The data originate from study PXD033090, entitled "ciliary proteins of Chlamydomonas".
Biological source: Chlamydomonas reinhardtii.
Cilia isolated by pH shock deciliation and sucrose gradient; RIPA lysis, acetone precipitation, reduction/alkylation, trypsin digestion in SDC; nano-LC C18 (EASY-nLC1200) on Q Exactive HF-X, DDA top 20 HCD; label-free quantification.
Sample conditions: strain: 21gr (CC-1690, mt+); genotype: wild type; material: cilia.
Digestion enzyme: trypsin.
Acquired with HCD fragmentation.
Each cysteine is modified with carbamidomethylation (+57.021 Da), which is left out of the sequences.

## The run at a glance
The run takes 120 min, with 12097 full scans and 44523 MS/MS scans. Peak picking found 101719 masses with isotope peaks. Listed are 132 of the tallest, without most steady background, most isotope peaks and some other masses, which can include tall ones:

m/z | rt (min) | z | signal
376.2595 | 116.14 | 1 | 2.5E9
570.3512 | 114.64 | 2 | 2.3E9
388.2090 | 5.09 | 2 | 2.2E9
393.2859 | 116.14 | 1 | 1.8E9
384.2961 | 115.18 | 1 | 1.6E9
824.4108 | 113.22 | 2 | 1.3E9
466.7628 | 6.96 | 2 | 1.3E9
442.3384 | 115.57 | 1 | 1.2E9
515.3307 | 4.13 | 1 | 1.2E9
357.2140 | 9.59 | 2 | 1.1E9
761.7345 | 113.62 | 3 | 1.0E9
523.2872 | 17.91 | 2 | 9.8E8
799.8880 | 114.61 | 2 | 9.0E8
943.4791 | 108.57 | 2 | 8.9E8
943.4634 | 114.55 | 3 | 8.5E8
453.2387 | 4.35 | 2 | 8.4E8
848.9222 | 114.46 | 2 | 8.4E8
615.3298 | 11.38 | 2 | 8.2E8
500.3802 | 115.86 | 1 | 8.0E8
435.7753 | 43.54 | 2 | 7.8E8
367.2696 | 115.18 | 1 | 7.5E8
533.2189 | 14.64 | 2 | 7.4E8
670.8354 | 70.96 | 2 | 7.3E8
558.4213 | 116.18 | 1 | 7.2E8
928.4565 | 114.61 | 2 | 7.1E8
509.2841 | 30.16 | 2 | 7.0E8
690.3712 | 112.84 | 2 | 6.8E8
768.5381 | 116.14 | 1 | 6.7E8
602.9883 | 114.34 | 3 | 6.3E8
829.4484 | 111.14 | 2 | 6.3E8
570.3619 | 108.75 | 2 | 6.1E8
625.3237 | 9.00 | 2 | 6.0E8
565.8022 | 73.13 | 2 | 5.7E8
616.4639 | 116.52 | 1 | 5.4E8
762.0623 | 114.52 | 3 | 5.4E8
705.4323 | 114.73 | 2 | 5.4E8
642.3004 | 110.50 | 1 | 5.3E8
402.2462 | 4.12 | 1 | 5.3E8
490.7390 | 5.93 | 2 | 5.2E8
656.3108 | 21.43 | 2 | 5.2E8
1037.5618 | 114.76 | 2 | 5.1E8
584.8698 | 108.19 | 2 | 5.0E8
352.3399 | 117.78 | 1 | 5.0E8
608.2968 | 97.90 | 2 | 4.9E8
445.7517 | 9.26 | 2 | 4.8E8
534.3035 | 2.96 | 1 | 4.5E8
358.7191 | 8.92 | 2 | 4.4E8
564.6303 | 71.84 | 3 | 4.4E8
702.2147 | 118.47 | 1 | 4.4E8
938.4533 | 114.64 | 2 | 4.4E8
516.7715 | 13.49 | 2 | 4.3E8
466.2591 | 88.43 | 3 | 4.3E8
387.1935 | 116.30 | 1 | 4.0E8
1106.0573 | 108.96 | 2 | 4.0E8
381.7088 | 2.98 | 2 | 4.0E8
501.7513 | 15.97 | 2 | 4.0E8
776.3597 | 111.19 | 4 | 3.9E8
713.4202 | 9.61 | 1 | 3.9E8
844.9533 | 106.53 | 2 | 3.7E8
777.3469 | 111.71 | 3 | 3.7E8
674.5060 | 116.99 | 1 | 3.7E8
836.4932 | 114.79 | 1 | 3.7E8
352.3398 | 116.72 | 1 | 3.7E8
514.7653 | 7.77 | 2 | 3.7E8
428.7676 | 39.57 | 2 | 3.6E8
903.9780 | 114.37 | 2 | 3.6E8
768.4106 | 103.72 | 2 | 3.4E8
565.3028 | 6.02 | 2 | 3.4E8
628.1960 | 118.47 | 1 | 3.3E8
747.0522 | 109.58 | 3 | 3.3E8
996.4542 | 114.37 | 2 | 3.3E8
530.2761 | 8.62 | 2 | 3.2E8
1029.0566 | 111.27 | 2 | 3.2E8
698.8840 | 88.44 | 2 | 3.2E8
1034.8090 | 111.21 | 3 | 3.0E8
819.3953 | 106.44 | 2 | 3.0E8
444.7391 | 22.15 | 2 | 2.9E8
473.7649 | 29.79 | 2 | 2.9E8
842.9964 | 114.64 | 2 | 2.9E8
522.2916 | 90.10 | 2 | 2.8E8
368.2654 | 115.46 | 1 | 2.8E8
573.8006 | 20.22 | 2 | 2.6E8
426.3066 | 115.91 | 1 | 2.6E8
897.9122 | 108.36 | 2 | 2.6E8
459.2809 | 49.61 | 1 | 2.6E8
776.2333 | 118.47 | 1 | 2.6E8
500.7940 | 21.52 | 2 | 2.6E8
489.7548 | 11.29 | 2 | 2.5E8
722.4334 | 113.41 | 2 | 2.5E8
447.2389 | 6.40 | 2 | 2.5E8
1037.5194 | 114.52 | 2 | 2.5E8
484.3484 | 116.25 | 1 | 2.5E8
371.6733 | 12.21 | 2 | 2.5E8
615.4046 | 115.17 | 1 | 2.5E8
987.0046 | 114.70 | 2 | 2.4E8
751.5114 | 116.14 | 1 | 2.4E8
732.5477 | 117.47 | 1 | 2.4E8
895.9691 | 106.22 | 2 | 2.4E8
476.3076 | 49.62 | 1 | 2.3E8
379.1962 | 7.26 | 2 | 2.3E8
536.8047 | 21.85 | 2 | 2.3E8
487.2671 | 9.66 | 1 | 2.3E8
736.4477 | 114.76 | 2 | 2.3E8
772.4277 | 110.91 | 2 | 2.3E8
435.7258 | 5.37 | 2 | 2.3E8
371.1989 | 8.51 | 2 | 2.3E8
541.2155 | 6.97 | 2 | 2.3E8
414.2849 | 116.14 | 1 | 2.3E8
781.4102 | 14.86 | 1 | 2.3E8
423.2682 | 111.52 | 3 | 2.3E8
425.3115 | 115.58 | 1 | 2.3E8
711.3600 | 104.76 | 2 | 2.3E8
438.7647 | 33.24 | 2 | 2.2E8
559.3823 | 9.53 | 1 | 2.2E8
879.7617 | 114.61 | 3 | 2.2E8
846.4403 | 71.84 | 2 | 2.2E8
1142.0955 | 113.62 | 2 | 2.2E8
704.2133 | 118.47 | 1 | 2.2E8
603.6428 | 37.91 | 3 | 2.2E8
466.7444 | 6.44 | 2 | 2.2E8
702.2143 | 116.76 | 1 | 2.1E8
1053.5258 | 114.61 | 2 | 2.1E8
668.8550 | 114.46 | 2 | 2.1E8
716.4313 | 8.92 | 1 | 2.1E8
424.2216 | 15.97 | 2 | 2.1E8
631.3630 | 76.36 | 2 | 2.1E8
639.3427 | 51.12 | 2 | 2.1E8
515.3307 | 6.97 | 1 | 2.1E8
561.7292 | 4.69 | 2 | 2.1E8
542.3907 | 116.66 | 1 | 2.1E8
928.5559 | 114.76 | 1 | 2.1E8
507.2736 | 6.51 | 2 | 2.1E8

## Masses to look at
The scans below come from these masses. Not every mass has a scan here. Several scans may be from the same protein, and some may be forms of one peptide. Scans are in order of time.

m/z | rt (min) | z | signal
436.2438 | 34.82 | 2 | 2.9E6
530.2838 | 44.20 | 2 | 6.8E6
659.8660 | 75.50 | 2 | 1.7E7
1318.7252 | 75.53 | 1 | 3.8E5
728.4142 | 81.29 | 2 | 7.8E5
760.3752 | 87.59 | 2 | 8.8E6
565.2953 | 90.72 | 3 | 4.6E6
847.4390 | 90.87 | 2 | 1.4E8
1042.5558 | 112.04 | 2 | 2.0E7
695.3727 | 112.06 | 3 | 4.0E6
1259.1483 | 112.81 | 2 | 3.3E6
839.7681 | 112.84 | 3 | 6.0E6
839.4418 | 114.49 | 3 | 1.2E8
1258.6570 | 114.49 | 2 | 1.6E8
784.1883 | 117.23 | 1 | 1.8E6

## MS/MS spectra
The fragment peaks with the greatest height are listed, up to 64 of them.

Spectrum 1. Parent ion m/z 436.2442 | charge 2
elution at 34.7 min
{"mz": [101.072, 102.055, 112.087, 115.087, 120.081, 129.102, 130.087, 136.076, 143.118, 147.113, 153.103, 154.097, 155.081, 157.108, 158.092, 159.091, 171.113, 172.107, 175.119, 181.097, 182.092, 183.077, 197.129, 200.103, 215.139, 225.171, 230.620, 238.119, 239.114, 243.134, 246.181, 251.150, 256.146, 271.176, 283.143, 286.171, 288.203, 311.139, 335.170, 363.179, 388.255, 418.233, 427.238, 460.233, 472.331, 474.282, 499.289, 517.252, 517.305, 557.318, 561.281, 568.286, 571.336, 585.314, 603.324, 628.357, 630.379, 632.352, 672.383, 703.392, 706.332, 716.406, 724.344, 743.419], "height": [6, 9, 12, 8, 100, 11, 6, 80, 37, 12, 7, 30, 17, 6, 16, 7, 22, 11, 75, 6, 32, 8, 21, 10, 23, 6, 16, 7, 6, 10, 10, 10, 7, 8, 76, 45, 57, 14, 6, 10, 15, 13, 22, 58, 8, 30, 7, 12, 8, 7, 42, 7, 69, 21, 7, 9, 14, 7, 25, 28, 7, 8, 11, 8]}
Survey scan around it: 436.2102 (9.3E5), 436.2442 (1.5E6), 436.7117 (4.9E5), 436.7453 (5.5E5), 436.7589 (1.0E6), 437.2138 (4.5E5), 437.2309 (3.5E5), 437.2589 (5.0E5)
Hits:
* QATPWLR (secure, 99%)
Peaks accounted for: b3-H2O 283.143, y1 175.119, y4 571.336, y2 288.203, y4 2+ 286.171, b2-H2O 182.092, y3 474.282, y5 672.383, parent-H2O 2+ 427.238, y1-NH3 158.092, R-NH3 immonium 112.087, a2 172.107, b2 200.103, y2-NH3 271.176, b2-NH3 183.077, y6 743.419, W immonium 159.091, y1-H2O 157.108, a1 101.072

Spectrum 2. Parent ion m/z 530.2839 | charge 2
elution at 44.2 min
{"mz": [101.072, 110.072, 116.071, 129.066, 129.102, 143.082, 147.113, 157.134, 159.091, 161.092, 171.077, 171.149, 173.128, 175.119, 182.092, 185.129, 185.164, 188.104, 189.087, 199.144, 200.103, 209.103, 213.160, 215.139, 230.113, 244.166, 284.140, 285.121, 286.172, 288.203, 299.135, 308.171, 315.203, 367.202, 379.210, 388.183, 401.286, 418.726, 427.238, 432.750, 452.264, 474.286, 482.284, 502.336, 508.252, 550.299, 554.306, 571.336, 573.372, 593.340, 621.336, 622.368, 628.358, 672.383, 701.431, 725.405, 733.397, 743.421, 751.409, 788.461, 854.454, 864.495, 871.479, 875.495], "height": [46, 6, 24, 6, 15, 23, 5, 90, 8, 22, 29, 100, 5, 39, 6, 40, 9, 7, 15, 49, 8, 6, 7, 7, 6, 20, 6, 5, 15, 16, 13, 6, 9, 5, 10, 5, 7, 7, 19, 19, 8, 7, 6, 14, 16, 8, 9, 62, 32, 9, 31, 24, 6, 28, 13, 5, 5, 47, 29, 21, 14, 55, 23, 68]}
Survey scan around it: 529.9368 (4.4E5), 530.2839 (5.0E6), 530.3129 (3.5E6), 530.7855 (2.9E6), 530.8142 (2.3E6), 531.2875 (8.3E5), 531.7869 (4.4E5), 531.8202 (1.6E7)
Against scan 1, the neutral mass is about 188.08 Da heavier. Recurring here: that scan's y1, y2, y3, y4, y4 2+, y5 and y6. Moved by the same mass: that scan's b2 to 388.183 (b4 here).
Hits:
* STQATPWLR (secure, 99%)
Peaks accounted for: y4 571.336, y6 743.421, Q immonium 101.072, y1 175.119, b2-H2O 171.077, y5 672.383, y7 871.479, a2 161.092, y7-H2O 2+ 427.238, y2 288.203, y4 2+ 286.172, b2 189.087, y7-NH3 854.454, b3-H2O 299.135, y4-NH3 554.306, W immonium 159.091, y3 474.286, y6-H2O 725.405, b4 388.183

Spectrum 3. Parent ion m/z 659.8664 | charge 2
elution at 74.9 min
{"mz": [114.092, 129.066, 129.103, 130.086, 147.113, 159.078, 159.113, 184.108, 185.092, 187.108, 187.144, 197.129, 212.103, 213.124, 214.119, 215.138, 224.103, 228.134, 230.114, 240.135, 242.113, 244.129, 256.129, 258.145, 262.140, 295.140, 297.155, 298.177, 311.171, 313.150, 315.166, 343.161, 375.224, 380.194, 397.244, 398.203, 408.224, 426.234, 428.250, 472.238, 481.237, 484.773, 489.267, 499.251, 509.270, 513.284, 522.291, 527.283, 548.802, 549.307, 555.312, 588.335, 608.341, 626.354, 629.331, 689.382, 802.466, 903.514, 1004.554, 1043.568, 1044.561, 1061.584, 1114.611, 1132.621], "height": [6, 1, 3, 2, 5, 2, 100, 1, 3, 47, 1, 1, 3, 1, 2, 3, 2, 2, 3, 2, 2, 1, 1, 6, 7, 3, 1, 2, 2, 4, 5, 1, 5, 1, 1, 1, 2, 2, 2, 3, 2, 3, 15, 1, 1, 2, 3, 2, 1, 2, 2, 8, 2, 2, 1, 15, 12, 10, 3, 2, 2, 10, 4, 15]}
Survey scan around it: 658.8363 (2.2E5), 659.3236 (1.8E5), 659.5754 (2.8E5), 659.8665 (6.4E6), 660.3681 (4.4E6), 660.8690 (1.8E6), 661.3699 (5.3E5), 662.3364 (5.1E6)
Hits:
* SVAGTTLTVNLDK (secure, 99%)
Peaks accounted for: a2 159.113, b2 187.108, y6 689.382, y11 1132.621, y4 489.267, y7 802.466, y8 903.514, y10 1061.584, y5 588.335, y2 262.140, b3 258.145, y1 147.113, y3 375.224, b4 315.166, y11-H2O 1114.611, y9 1004.554, int(AGT-H2O) 212.103, y1-H2O 129.103, int(AGT) 230.114, int(TL) 215.138, y4-NH3 472.238, y10-H2O 2+ 522.291, int(NL) 228.134, int(GT) 159.078, y1-NH3 130.086, int(VN) 214.119, b3-H2O 240.135, y10-NH3 1044.561, y10-H2O 1043.568, int(LTVN) 428.250, y2-H2O 244.129, int(AG) 129.066, int(TL-CO) 187.144, int(NLD) 343.161, int(TL-H2O) 197.129, b4-H2O 297.155, b6-H2O 499.251, b5-H2O 398.203

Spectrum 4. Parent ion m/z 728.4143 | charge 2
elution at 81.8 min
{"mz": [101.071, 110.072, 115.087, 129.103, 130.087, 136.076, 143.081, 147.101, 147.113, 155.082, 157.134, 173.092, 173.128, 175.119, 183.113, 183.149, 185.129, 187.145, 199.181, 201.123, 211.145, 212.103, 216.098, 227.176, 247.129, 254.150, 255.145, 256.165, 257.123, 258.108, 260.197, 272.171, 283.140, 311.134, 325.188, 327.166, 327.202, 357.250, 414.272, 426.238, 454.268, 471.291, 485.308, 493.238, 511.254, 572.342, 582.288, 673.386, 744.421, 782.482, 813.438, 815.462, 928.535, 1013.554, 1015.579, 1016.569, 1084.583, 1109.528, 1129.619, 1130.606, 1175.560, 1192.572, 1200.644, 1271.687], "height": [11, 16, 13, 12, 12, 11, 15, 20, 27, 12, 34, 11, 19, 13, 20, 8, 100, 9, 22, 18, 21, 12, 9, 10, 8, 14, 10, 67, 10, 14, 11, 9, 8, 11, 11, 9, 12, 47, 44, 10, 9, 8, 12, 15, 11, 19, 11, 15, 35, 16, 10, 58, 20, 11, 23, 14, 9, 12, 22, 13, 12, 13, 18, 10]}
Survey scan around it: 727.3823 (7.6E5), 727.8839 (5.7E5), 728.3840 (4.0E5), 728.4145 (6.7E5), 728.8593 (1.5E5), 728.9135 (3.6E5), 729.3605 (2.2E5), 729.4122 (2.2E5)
Hits:
* IAAANSLAATTNPLK (secure, 99%)
Peaks accounted for: b2 185.129, b3 256.165, y8 815.462, y3 357.250, y7 744.421, a2 157.134, y1 147.113, y10 1015.579, y11 1129.619, int(PL) 211.145, int(SL-H2O) 183.113, y9 928.535, y5 572.342, int(SL-CO) 173.128, int(SL) 201.123, y12 1200.644, y6 673.386, int(AA) 143.081, int(AA-CO) 115.087, y1-H2O 129.103, int(NP) 212.103, int(AT-H2O) 155.082, b4 327.202, y1-NH3 130.087, int(NPL) 325.188, b6-NH3 511.254, y2 260.197, int(AT) 173.092, int(TNPL) 426.238, y13 1271.687, int(AAN) 257.123, int(TN) 216.098, y4-NH3 454.268, int(PL-CO) 183.149, y4 471.291

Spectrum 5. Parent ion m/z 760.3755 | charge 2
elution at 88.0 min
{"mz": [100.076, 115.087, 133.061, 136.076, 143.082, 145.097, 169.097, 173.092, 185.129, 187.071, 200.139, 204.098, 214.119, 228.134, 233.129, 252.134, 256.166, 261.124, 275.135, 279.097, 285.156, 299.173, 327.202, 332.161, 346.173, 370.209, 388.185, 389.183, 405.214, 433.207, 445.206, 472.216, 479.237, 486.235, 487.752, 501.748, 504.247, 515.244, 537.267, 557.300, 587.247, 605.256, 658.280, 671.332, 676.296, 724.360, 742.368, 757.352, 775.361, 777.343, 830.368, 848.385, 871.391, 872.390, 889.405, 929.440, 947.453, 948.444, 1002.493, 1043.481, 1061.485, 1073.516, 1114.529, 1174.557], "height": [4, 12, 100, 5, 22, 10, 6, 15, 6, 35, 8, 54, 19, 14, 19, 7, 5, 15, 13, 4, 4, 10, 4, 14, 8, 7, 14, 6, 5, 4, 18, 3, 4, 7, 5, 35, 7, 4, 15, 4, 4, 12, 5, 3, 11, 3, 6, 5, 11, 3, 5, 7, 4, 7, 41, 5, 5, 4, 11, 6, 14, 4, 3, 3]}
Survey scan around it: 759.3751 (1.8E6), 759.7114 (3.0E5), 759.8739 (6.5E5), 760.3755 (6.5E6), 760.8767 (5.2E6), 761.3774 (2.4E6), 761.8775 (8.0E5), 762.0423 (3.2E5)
Hits:
* ATPYAGTDAVNIAAAN (probable, 95%)
Peaks accounted for: y1 133.061, y2 204.098, y2-NH3 187.071, int(AA) 143.082, int(PY-CO) 233.129, int(VN) 214.119, b2 173.092, int(PY) 261.124, int(PYA) 332.161, int(NI) 228.134, b11 1061.485, y3 275.135, int(AA-CO) 115.087, int(PYAGTD) 605.256, int(NIA) 299.173, a2 145.097, int(NI-CO) 200.139, y4 346.173, b5 504.247, int(NIAA) 370.209, b3-H2O 252.134, b5-H2O 486.235, b9 848.385, b11-H2O 1043.481, int(IA) 185.129, int(PYAG) 389.183, b9-H2O 830.368, b10-H2O 929.440, a4 405.214, Y immonium 136.076, b10 947.453, int(IAA) 256.166, b4 433.207, int(AVN) 285.156, int(VNI) 327.202, b8 777.343

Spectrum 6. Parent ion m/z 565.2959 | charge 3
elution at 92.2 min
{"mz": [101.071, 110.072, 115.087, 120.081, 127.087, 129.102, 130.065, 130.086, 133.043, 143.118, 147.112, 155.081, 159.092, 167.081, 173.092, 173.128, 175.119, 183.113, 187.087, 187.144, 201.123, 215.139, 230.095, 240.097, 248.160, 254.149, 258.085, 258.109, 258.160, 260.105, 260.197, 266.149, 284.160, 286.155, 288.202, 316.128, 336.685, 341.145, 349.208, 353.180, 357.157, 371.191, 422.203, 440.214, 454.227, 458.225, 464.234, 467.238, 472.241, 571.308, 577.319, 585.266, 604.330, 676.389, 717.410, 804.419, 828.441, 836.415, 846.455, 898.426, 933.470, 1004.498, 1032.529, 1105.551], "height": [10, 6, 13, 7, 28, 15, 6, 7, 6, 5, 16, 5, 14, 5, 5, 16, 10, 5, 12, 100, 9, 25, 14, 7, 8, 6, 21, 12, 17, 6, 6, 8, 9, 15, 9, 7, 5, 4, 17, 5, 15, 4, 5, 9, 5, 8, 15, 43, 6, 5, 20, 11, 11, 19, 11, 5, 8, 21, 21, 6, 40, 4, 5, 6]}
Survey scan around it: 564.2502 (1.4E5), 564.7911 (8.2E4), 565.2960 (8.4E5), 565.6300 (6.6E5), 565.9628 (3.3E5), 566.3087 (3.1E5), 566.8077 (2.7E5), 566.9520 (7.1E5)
Hits:
* TISSTVTAPCVLDTTK (secure, 99%)
Peaks accounted for: a2 187.144, y8 2+ 467.238, y8 933.470, b2 215.139, y7 836.415, y5 577.319, y6 676.389, y3 349.208, y1 147.112, int(IS-CO) 173.128, y4 464.234, int(PCV) 357.157, y1-H2O 129.102, int(PCVLD) 585.266, int(IS) 201.123, b3-H2O 284.160, y2 248.160, y1-NH3 130.086, C(cam) immonium 133.043, y10 1105.551, int(CV) 260.105, b5-H2O 472.241, int(IS-H2O) 183.113, int(TA-H2O) 155.081, int(TA) 173.092, b6-H2O 571.308, b4-H2O 371.191, y9 1004.498

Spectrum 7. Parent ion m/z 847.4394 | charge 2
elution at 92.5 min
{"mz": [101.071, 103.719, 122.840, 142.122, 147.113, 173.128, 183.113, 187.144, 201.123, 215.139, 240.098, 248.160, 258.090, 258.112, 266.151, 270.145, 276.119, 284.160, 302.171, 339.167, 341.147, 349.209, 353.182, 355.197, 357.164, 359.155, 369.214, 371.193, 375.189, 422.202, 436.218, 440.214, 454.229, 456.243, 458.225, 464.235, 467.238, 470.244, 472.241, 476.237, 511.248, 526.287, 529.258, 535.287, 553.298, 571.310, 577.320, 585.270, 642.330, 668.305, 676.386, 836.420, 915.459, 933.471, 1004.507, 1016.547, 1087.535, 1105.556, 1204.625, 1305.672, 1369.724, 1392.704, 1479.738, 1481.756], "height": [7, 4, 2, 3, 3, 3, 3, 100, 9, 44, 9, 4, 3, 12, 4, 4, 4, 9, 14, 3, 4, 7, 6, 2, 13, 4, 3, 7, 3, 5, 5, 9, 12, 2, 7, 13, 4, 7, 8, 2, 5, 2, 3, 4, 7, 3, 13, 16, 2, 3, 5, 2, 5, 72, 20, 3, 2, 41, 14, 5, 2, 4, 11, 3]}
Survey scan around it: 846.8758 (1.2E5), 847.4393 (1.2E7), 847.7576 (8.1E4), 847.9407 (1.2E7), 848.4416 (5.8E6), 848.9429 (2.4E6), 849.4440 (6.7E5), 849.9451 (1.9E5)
Same neutral mass as scan 6, in a different charge state and at about the same time. The peaks in common include scan 6's y4, y5, y6, y7, y8, y8 2+, y9 and y10.
Hits:
* TISSTVTAPCVLDTTK (secure, 99%)
Peaks accounted for: a2 187.144, y8 933.471, b2 215.139, y10 1105.556, y9 1004.507, int(PCVLD) 585.270, y11 1204.625, b3 302.171, y5 577.320, y4 464.235, y14 1479.738, b3-H2O 284.160, int(IS) 201.123, b5-H2O 472.241, int(PCVL) 470.244, y3 349.209, b4-H2O 371.193, y12 1305.672, y6 676.386, y8-H2O 915.459, y13 1392.704, int(TAP) 270.145, y2 248.160, int(SST) 276.119, y8 2+ 467.238, int(PC) 258.090, int(IS-H2O) 183.113, int(IS-CO) 173.128, b6-H2O 571.310, y1 147.113, int(VTAP) 369.214, int(SSTV) 375.189, y7 836.420

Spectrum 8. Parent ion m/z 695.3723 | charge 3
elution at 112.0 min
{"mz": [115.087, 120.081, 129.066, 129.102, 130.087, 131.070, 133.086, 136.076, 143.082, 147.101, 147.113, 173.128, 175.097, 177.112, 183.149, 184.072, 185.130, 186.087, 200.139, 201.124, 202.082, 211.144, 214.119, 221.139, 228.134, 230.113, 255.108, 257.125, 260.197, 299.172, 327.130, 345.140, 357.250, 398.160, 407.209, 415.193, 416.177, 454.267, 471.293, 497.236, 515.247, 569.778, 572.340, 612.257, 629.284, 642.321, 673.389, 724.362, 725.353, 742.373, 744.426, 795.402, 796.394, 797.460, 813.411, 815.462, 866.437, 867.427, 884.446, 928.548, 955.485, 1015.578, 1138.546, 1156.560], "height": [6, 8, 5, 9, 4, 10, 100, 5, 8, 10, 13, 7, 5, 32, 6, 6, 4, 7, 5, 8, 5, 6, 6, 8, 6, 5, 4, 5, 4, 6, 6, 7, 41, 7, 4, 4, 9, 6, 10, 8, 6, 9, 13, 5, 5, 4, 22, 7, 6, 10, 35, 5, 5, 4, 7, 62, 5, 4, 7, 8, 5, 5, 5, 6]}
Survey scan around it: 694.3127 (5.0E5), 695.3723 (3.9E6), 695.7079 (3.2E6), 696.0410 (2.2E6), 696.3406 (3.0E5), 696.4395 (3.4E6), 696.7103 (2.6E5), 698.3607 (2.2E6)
Against scan 4, the neutral mass is about 628.28 Da heavier. The peaks in common include scan 4's y3, y4, y5, y6, y7, y8, y9 and y10. Moved by the same mass: scan 4's b2 to 813.411 (b9 here), b3 to 884.446 (b10 here), b4 to 955.485 (b11 here).
Hits:
* AGTDAVNIAAANSLAATTNPLK (secure, 99%)
Peaks accounted for: y8 815.462, y3 357.250, y7 744.426, y6 673.389, y1 147.113, y5 572.340, b8 742.373, y4 471.293, b5 416.177, y1-H2O 129.102, int(SL) 201.124, b6-H2O 497.236, y9 928.548, int(AA) 143.082, b10 884.446, int(AN) 186.087, int(SL-CO) 173.128, b9 813.411, b8-H2O 724.362, b4 345.140, b4-H2O 327.130, int(AA-CO) 115.087, int(NIA) 299.172, int(NI) 228.134, b8-NH3 725.353, int(NS-H2O) 184.072, b6 515.247, int(PL) 211.144, y4-NH3 454.267, int(PL-CO) 183.149, int(VN) 214.119, b13 1156.560, b2 129.066, b3 230.113, b10-H2O 866.437, int(NS) 202.082, y10 1015.578, b11 955.485, b9-H2O 795.402, b13-H2O 1138.546, b7-NH3 612.257, b7 629.284, int(NI-CO) 200.139, int(AAN) 257.125, y2 260.197, b10-NH3 867.427, y1-NH3 130.087, int(IA) 185.130

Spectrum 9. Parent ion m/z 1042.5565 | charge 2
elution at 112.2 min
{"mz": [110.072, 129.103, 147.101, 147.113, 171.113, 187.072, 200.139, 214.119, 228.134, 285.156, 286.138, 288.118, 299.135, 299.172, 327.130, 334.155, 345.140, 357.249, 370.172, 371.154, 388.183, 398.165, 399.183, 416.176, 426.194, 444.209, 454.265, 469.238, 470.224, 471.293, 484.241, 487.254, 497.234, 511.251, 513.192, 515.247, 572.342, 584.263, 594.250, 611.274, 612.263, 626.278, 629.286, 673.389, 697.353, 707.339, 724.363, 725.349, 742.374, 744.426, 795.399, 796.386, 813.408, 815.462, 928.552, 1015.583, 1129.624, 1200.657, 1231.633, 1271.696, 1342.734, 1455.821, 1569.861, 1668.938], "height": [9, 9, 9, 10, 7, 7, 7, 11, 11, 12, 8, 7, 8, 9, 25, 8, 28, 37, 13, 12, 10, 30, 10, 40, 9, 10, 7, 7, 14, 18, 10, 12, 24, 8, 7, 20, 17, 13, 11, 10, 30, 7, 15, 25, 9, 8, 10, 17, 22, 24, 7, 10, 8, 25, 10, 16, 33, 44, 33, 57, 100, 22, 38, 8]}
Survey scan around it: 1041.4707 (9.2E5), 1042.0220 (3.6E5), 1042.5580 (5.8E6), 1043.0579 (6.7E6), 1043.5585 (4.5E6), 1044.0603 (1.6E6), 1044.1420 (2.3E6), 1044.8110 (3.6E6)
Same neutral mass as scan 8, at another charge and at about the same time. Recurring here: that scan's y3, y4, y5, y6, y7, y8, y9 and y10.
Hits:
* AGTDAVNIAAANSLAATTNPLK (secure, 99%)
Peaks accounted for: y14 1342.734, y13 1271.696, y12 1200.657, b5 416.176, y16 1569.861, y3 357.249, y11 1129.624, b5-H2O 398.165, b7-NH3 612.263, b4 345.140, y6 673.389, y8 815.462, b4-H2O 327.130, b6-H2O 497.234, y7 744.426, b8 742.374, y15 1455.821, b6 515.247, y4 471.293, y5 572.342, b8-NH3 725.349, y10 1015.583, b7 629.286, a6 487.254, int(AVN) 285.156, int(NI) 228.134, int(VN) 214.119, y1 147.113, y9 928.552, b8-H2O 724.363, a5 388.183, b9-NH3 796.386, b7-H2O 611.274, y1-H2O 129.103, int(NIA) 299.172, int(DAV) 286.138, b9 813.408, y17 1668.938, y4-NH3 454.265, int(AV) 171.113, int(DA) 187.072, b9-H2O 795.399, int(NI-CO) 200.139, int(TDA) 288.118

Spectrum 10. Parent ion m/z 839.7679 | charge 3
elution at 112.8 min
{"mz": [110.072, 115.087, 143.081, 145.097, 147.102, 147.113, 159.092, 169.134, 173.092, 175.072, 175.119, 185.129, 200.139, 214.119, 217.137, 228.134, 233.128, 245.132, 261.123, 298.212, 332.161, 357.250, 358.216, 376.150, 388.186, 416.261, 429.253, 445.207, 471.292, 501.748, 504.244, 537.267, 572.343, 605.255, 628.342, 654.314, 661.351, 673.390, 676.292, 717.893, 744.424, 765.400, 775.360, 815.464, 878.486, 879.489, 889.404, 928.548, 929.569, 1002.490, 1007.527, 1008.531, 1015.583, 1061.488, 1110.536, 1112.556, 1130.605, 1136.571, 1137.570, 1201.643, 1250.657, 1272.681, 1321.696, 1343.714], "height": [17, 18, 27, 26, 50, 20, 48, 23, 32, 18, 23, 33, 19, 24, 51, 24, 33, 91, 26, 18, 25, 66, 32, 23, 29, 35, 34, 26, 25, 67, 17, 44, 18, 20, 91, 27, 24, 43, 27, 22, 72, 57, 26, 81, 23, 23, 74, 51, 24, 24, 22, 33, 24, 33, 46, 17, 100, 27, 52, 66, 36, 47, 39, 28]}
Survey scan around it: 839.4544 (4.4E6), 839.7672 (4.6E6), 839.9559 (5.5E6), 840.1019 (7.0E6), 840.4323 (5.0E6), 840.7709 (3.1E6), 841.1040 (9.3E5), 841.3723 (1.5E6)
Against scan 9, the neutral mass is about 433.18 Da heavier. The peaks in common include scan 9's y3, y4, y5, y6, y7, y8, y9 and y10.
Hits:
* ATPYAGTDAVNIAAAN[Deamidated]SLAATTNPLK (secure, 98%)
Peaks accounted for: y11 1130.605, y8 815.464, y7 744.424, y12 1201.643, y3 357.250, y9 928.548, y13 1272.681, y6 673.390, b11 1061.488, b2 173.092, int(ATTN) 388.186, y14 1343.714, a2 145.097, int(PYA) 332.161, y4 471.292, y10 1015.583, int(AAA) 214.119, y21 2+ 1007.527, y1 147.113, int(PYAGTD) 605.255, y5 572.343, b5 504.244

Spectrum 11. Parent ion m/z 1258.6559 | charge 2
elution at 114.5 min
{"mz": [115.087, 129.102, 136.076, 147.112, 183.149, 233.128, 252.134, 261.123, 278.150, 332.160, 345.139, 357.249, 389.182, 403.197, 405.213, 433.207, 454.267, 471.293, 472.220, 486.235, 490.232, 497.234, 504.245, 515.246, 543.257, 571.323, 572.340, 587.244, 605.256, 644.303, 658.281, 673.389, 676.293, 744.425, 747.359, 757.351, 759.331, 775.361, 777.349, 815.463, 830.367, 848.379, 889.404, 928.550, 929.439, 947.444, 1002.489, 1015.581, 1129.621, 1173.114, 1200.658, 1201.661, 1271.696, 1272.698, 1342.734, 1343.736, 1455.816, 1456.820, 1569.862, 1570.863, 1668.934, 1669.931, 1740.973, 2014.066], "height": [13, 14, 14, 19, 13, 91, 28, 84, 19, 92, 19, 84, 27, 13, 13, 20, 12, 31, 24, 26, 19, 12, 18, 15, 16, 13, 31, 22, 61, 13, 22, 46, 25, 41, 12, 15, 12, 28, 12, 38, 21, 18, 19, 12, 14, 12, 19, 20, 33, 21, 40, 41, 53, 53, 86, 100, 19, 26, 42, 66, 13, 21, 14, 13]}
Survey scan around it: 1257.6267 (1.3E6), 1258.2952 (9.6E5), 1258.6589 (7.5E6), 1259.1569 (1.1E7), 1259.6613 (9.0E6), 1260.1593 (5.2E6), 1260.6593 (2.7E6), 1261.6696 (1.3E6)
Relative to scan 10, the neutral mass is about 0.98 Da lighter. Shared peaks include that scan's y3, y4, y5, y6, y7, y8, y9 and y10. Shifted by that mass: that scan's y11 to 1129.621, y12 to 1200.658, y13 to 1271.696, y14 to 1342.734.
Hits:
* ATPYAGTDAVNIAAANSLAATTNPLK (secure, 99%)
Peaks accounted for: y14 M+1 1343.736, int(PYA) 332.160, int(PY-CO) 233.128, y14 1342.734, int(PY) 261.123, y3 357.249, y16 M+1 1570.863, int(PYAGTD) 605.256, y13 M+1 1272.698, y13 1271.696, y6 673.389, y16 1569.862, y12 M+1 1201.661, y7 744.425, y12 1200.658, y8 815.463, y11 1129.621, y5 572.340, y4 471.293, b3-H2O 252.134, int(PYAG) 389.182, b5-H2O 486.235, y15 M+1 1456.820, b9-H2O 830.367, y17 M+1 1669.931, b4 433.207, y10 1015.581, y1 147.112, int(PYAGT) 490.232, y15 1455.816, int(AGTD) 345.139, b5 504.245, b9 848.379, b6-H2O 543.257, b10-H2O 929.439, y1-H2O 129.102, Y immonium 136.076, b7-H2O 644.303, a4 405.213, y17 1668.934, y9 928.550, b10 947.444, y4-NH3 454.267, b8-H2O 759.331, b8 777.349

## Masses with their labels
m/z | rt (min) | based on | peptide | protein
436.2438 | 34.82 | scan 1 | QATPWLR | Uncharacterized protein (A0A2K3DCH9)
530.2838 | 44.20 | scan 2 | STQATPWLR | Uncharacterized protein (A0A2K3DCH9)
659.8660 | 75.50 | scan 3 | SVAGTTLTVNLDK | Uncharacterized protein (A0A2K3DCH9)
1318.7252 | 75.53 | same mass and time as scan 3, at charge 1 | SVAGTTLTVNLDK | Uncharacterized protein (A0A2K3DCH9)
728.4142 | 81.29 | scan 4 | IAAANSLAATTNPLK | Uncharacterized protein (A0A2K3DCH9)
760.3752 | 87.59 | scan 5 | ATPYAGTDAVNIAAAN | Uncharacterized protein (A0A2K3DCH9)
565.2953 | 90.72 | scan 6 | TISSTVTAPCVLDTTK | Uncharacterized protein (A0A2K3DCH9)
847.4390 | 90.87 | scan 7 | TISSTVTAPCVLDTTK | Uncharacterized protein (A0A2K3DCH9)
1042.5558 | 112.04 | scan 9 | AGTDAVNIAAANSLAATTNPLK | Uncharacterized protein (A0A2K3DCH9)
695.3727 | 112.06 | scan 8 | AGTDAVNIAAANSLAATTNPLK | Uncharacterized protein (A0A2K3DCH9)
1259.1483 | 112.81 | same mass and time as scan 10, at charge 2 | ATPYAGTDAVNIAAAN[Deamidated]SLAATTNPLK | Uncharacterized protein (A0A2K3DCH9)
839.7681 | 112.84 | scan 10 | ATPYAGTDAVNIAAAN[Deamidated]SLAATTNPLK | Uncharacterized protein (A0A2K3DCH9)
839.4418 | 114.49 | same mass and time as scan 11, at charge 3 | ATPYAGTDAVNIAAANSLAATTNPLK | Uncharacterized protein (A0A2K3DCH9)
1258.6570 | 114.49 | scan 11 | ATPYAGTDAVNIAAANSLAATTNPLK | Uncharacterized protein (A0A2K3DCH9)
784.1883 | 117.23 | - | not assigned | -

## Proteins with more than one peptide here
- Scans 1, 2, 3, 4, 5, 6, 7, 8, 9, 10 and 11: 8 peptides of Uncharacterized protein (CHLRE_09g392867v5, A0A2K3DCH9). These scans cover residues 3042-3080, 3141-3156 and 3177-3185 of its 4389 residues.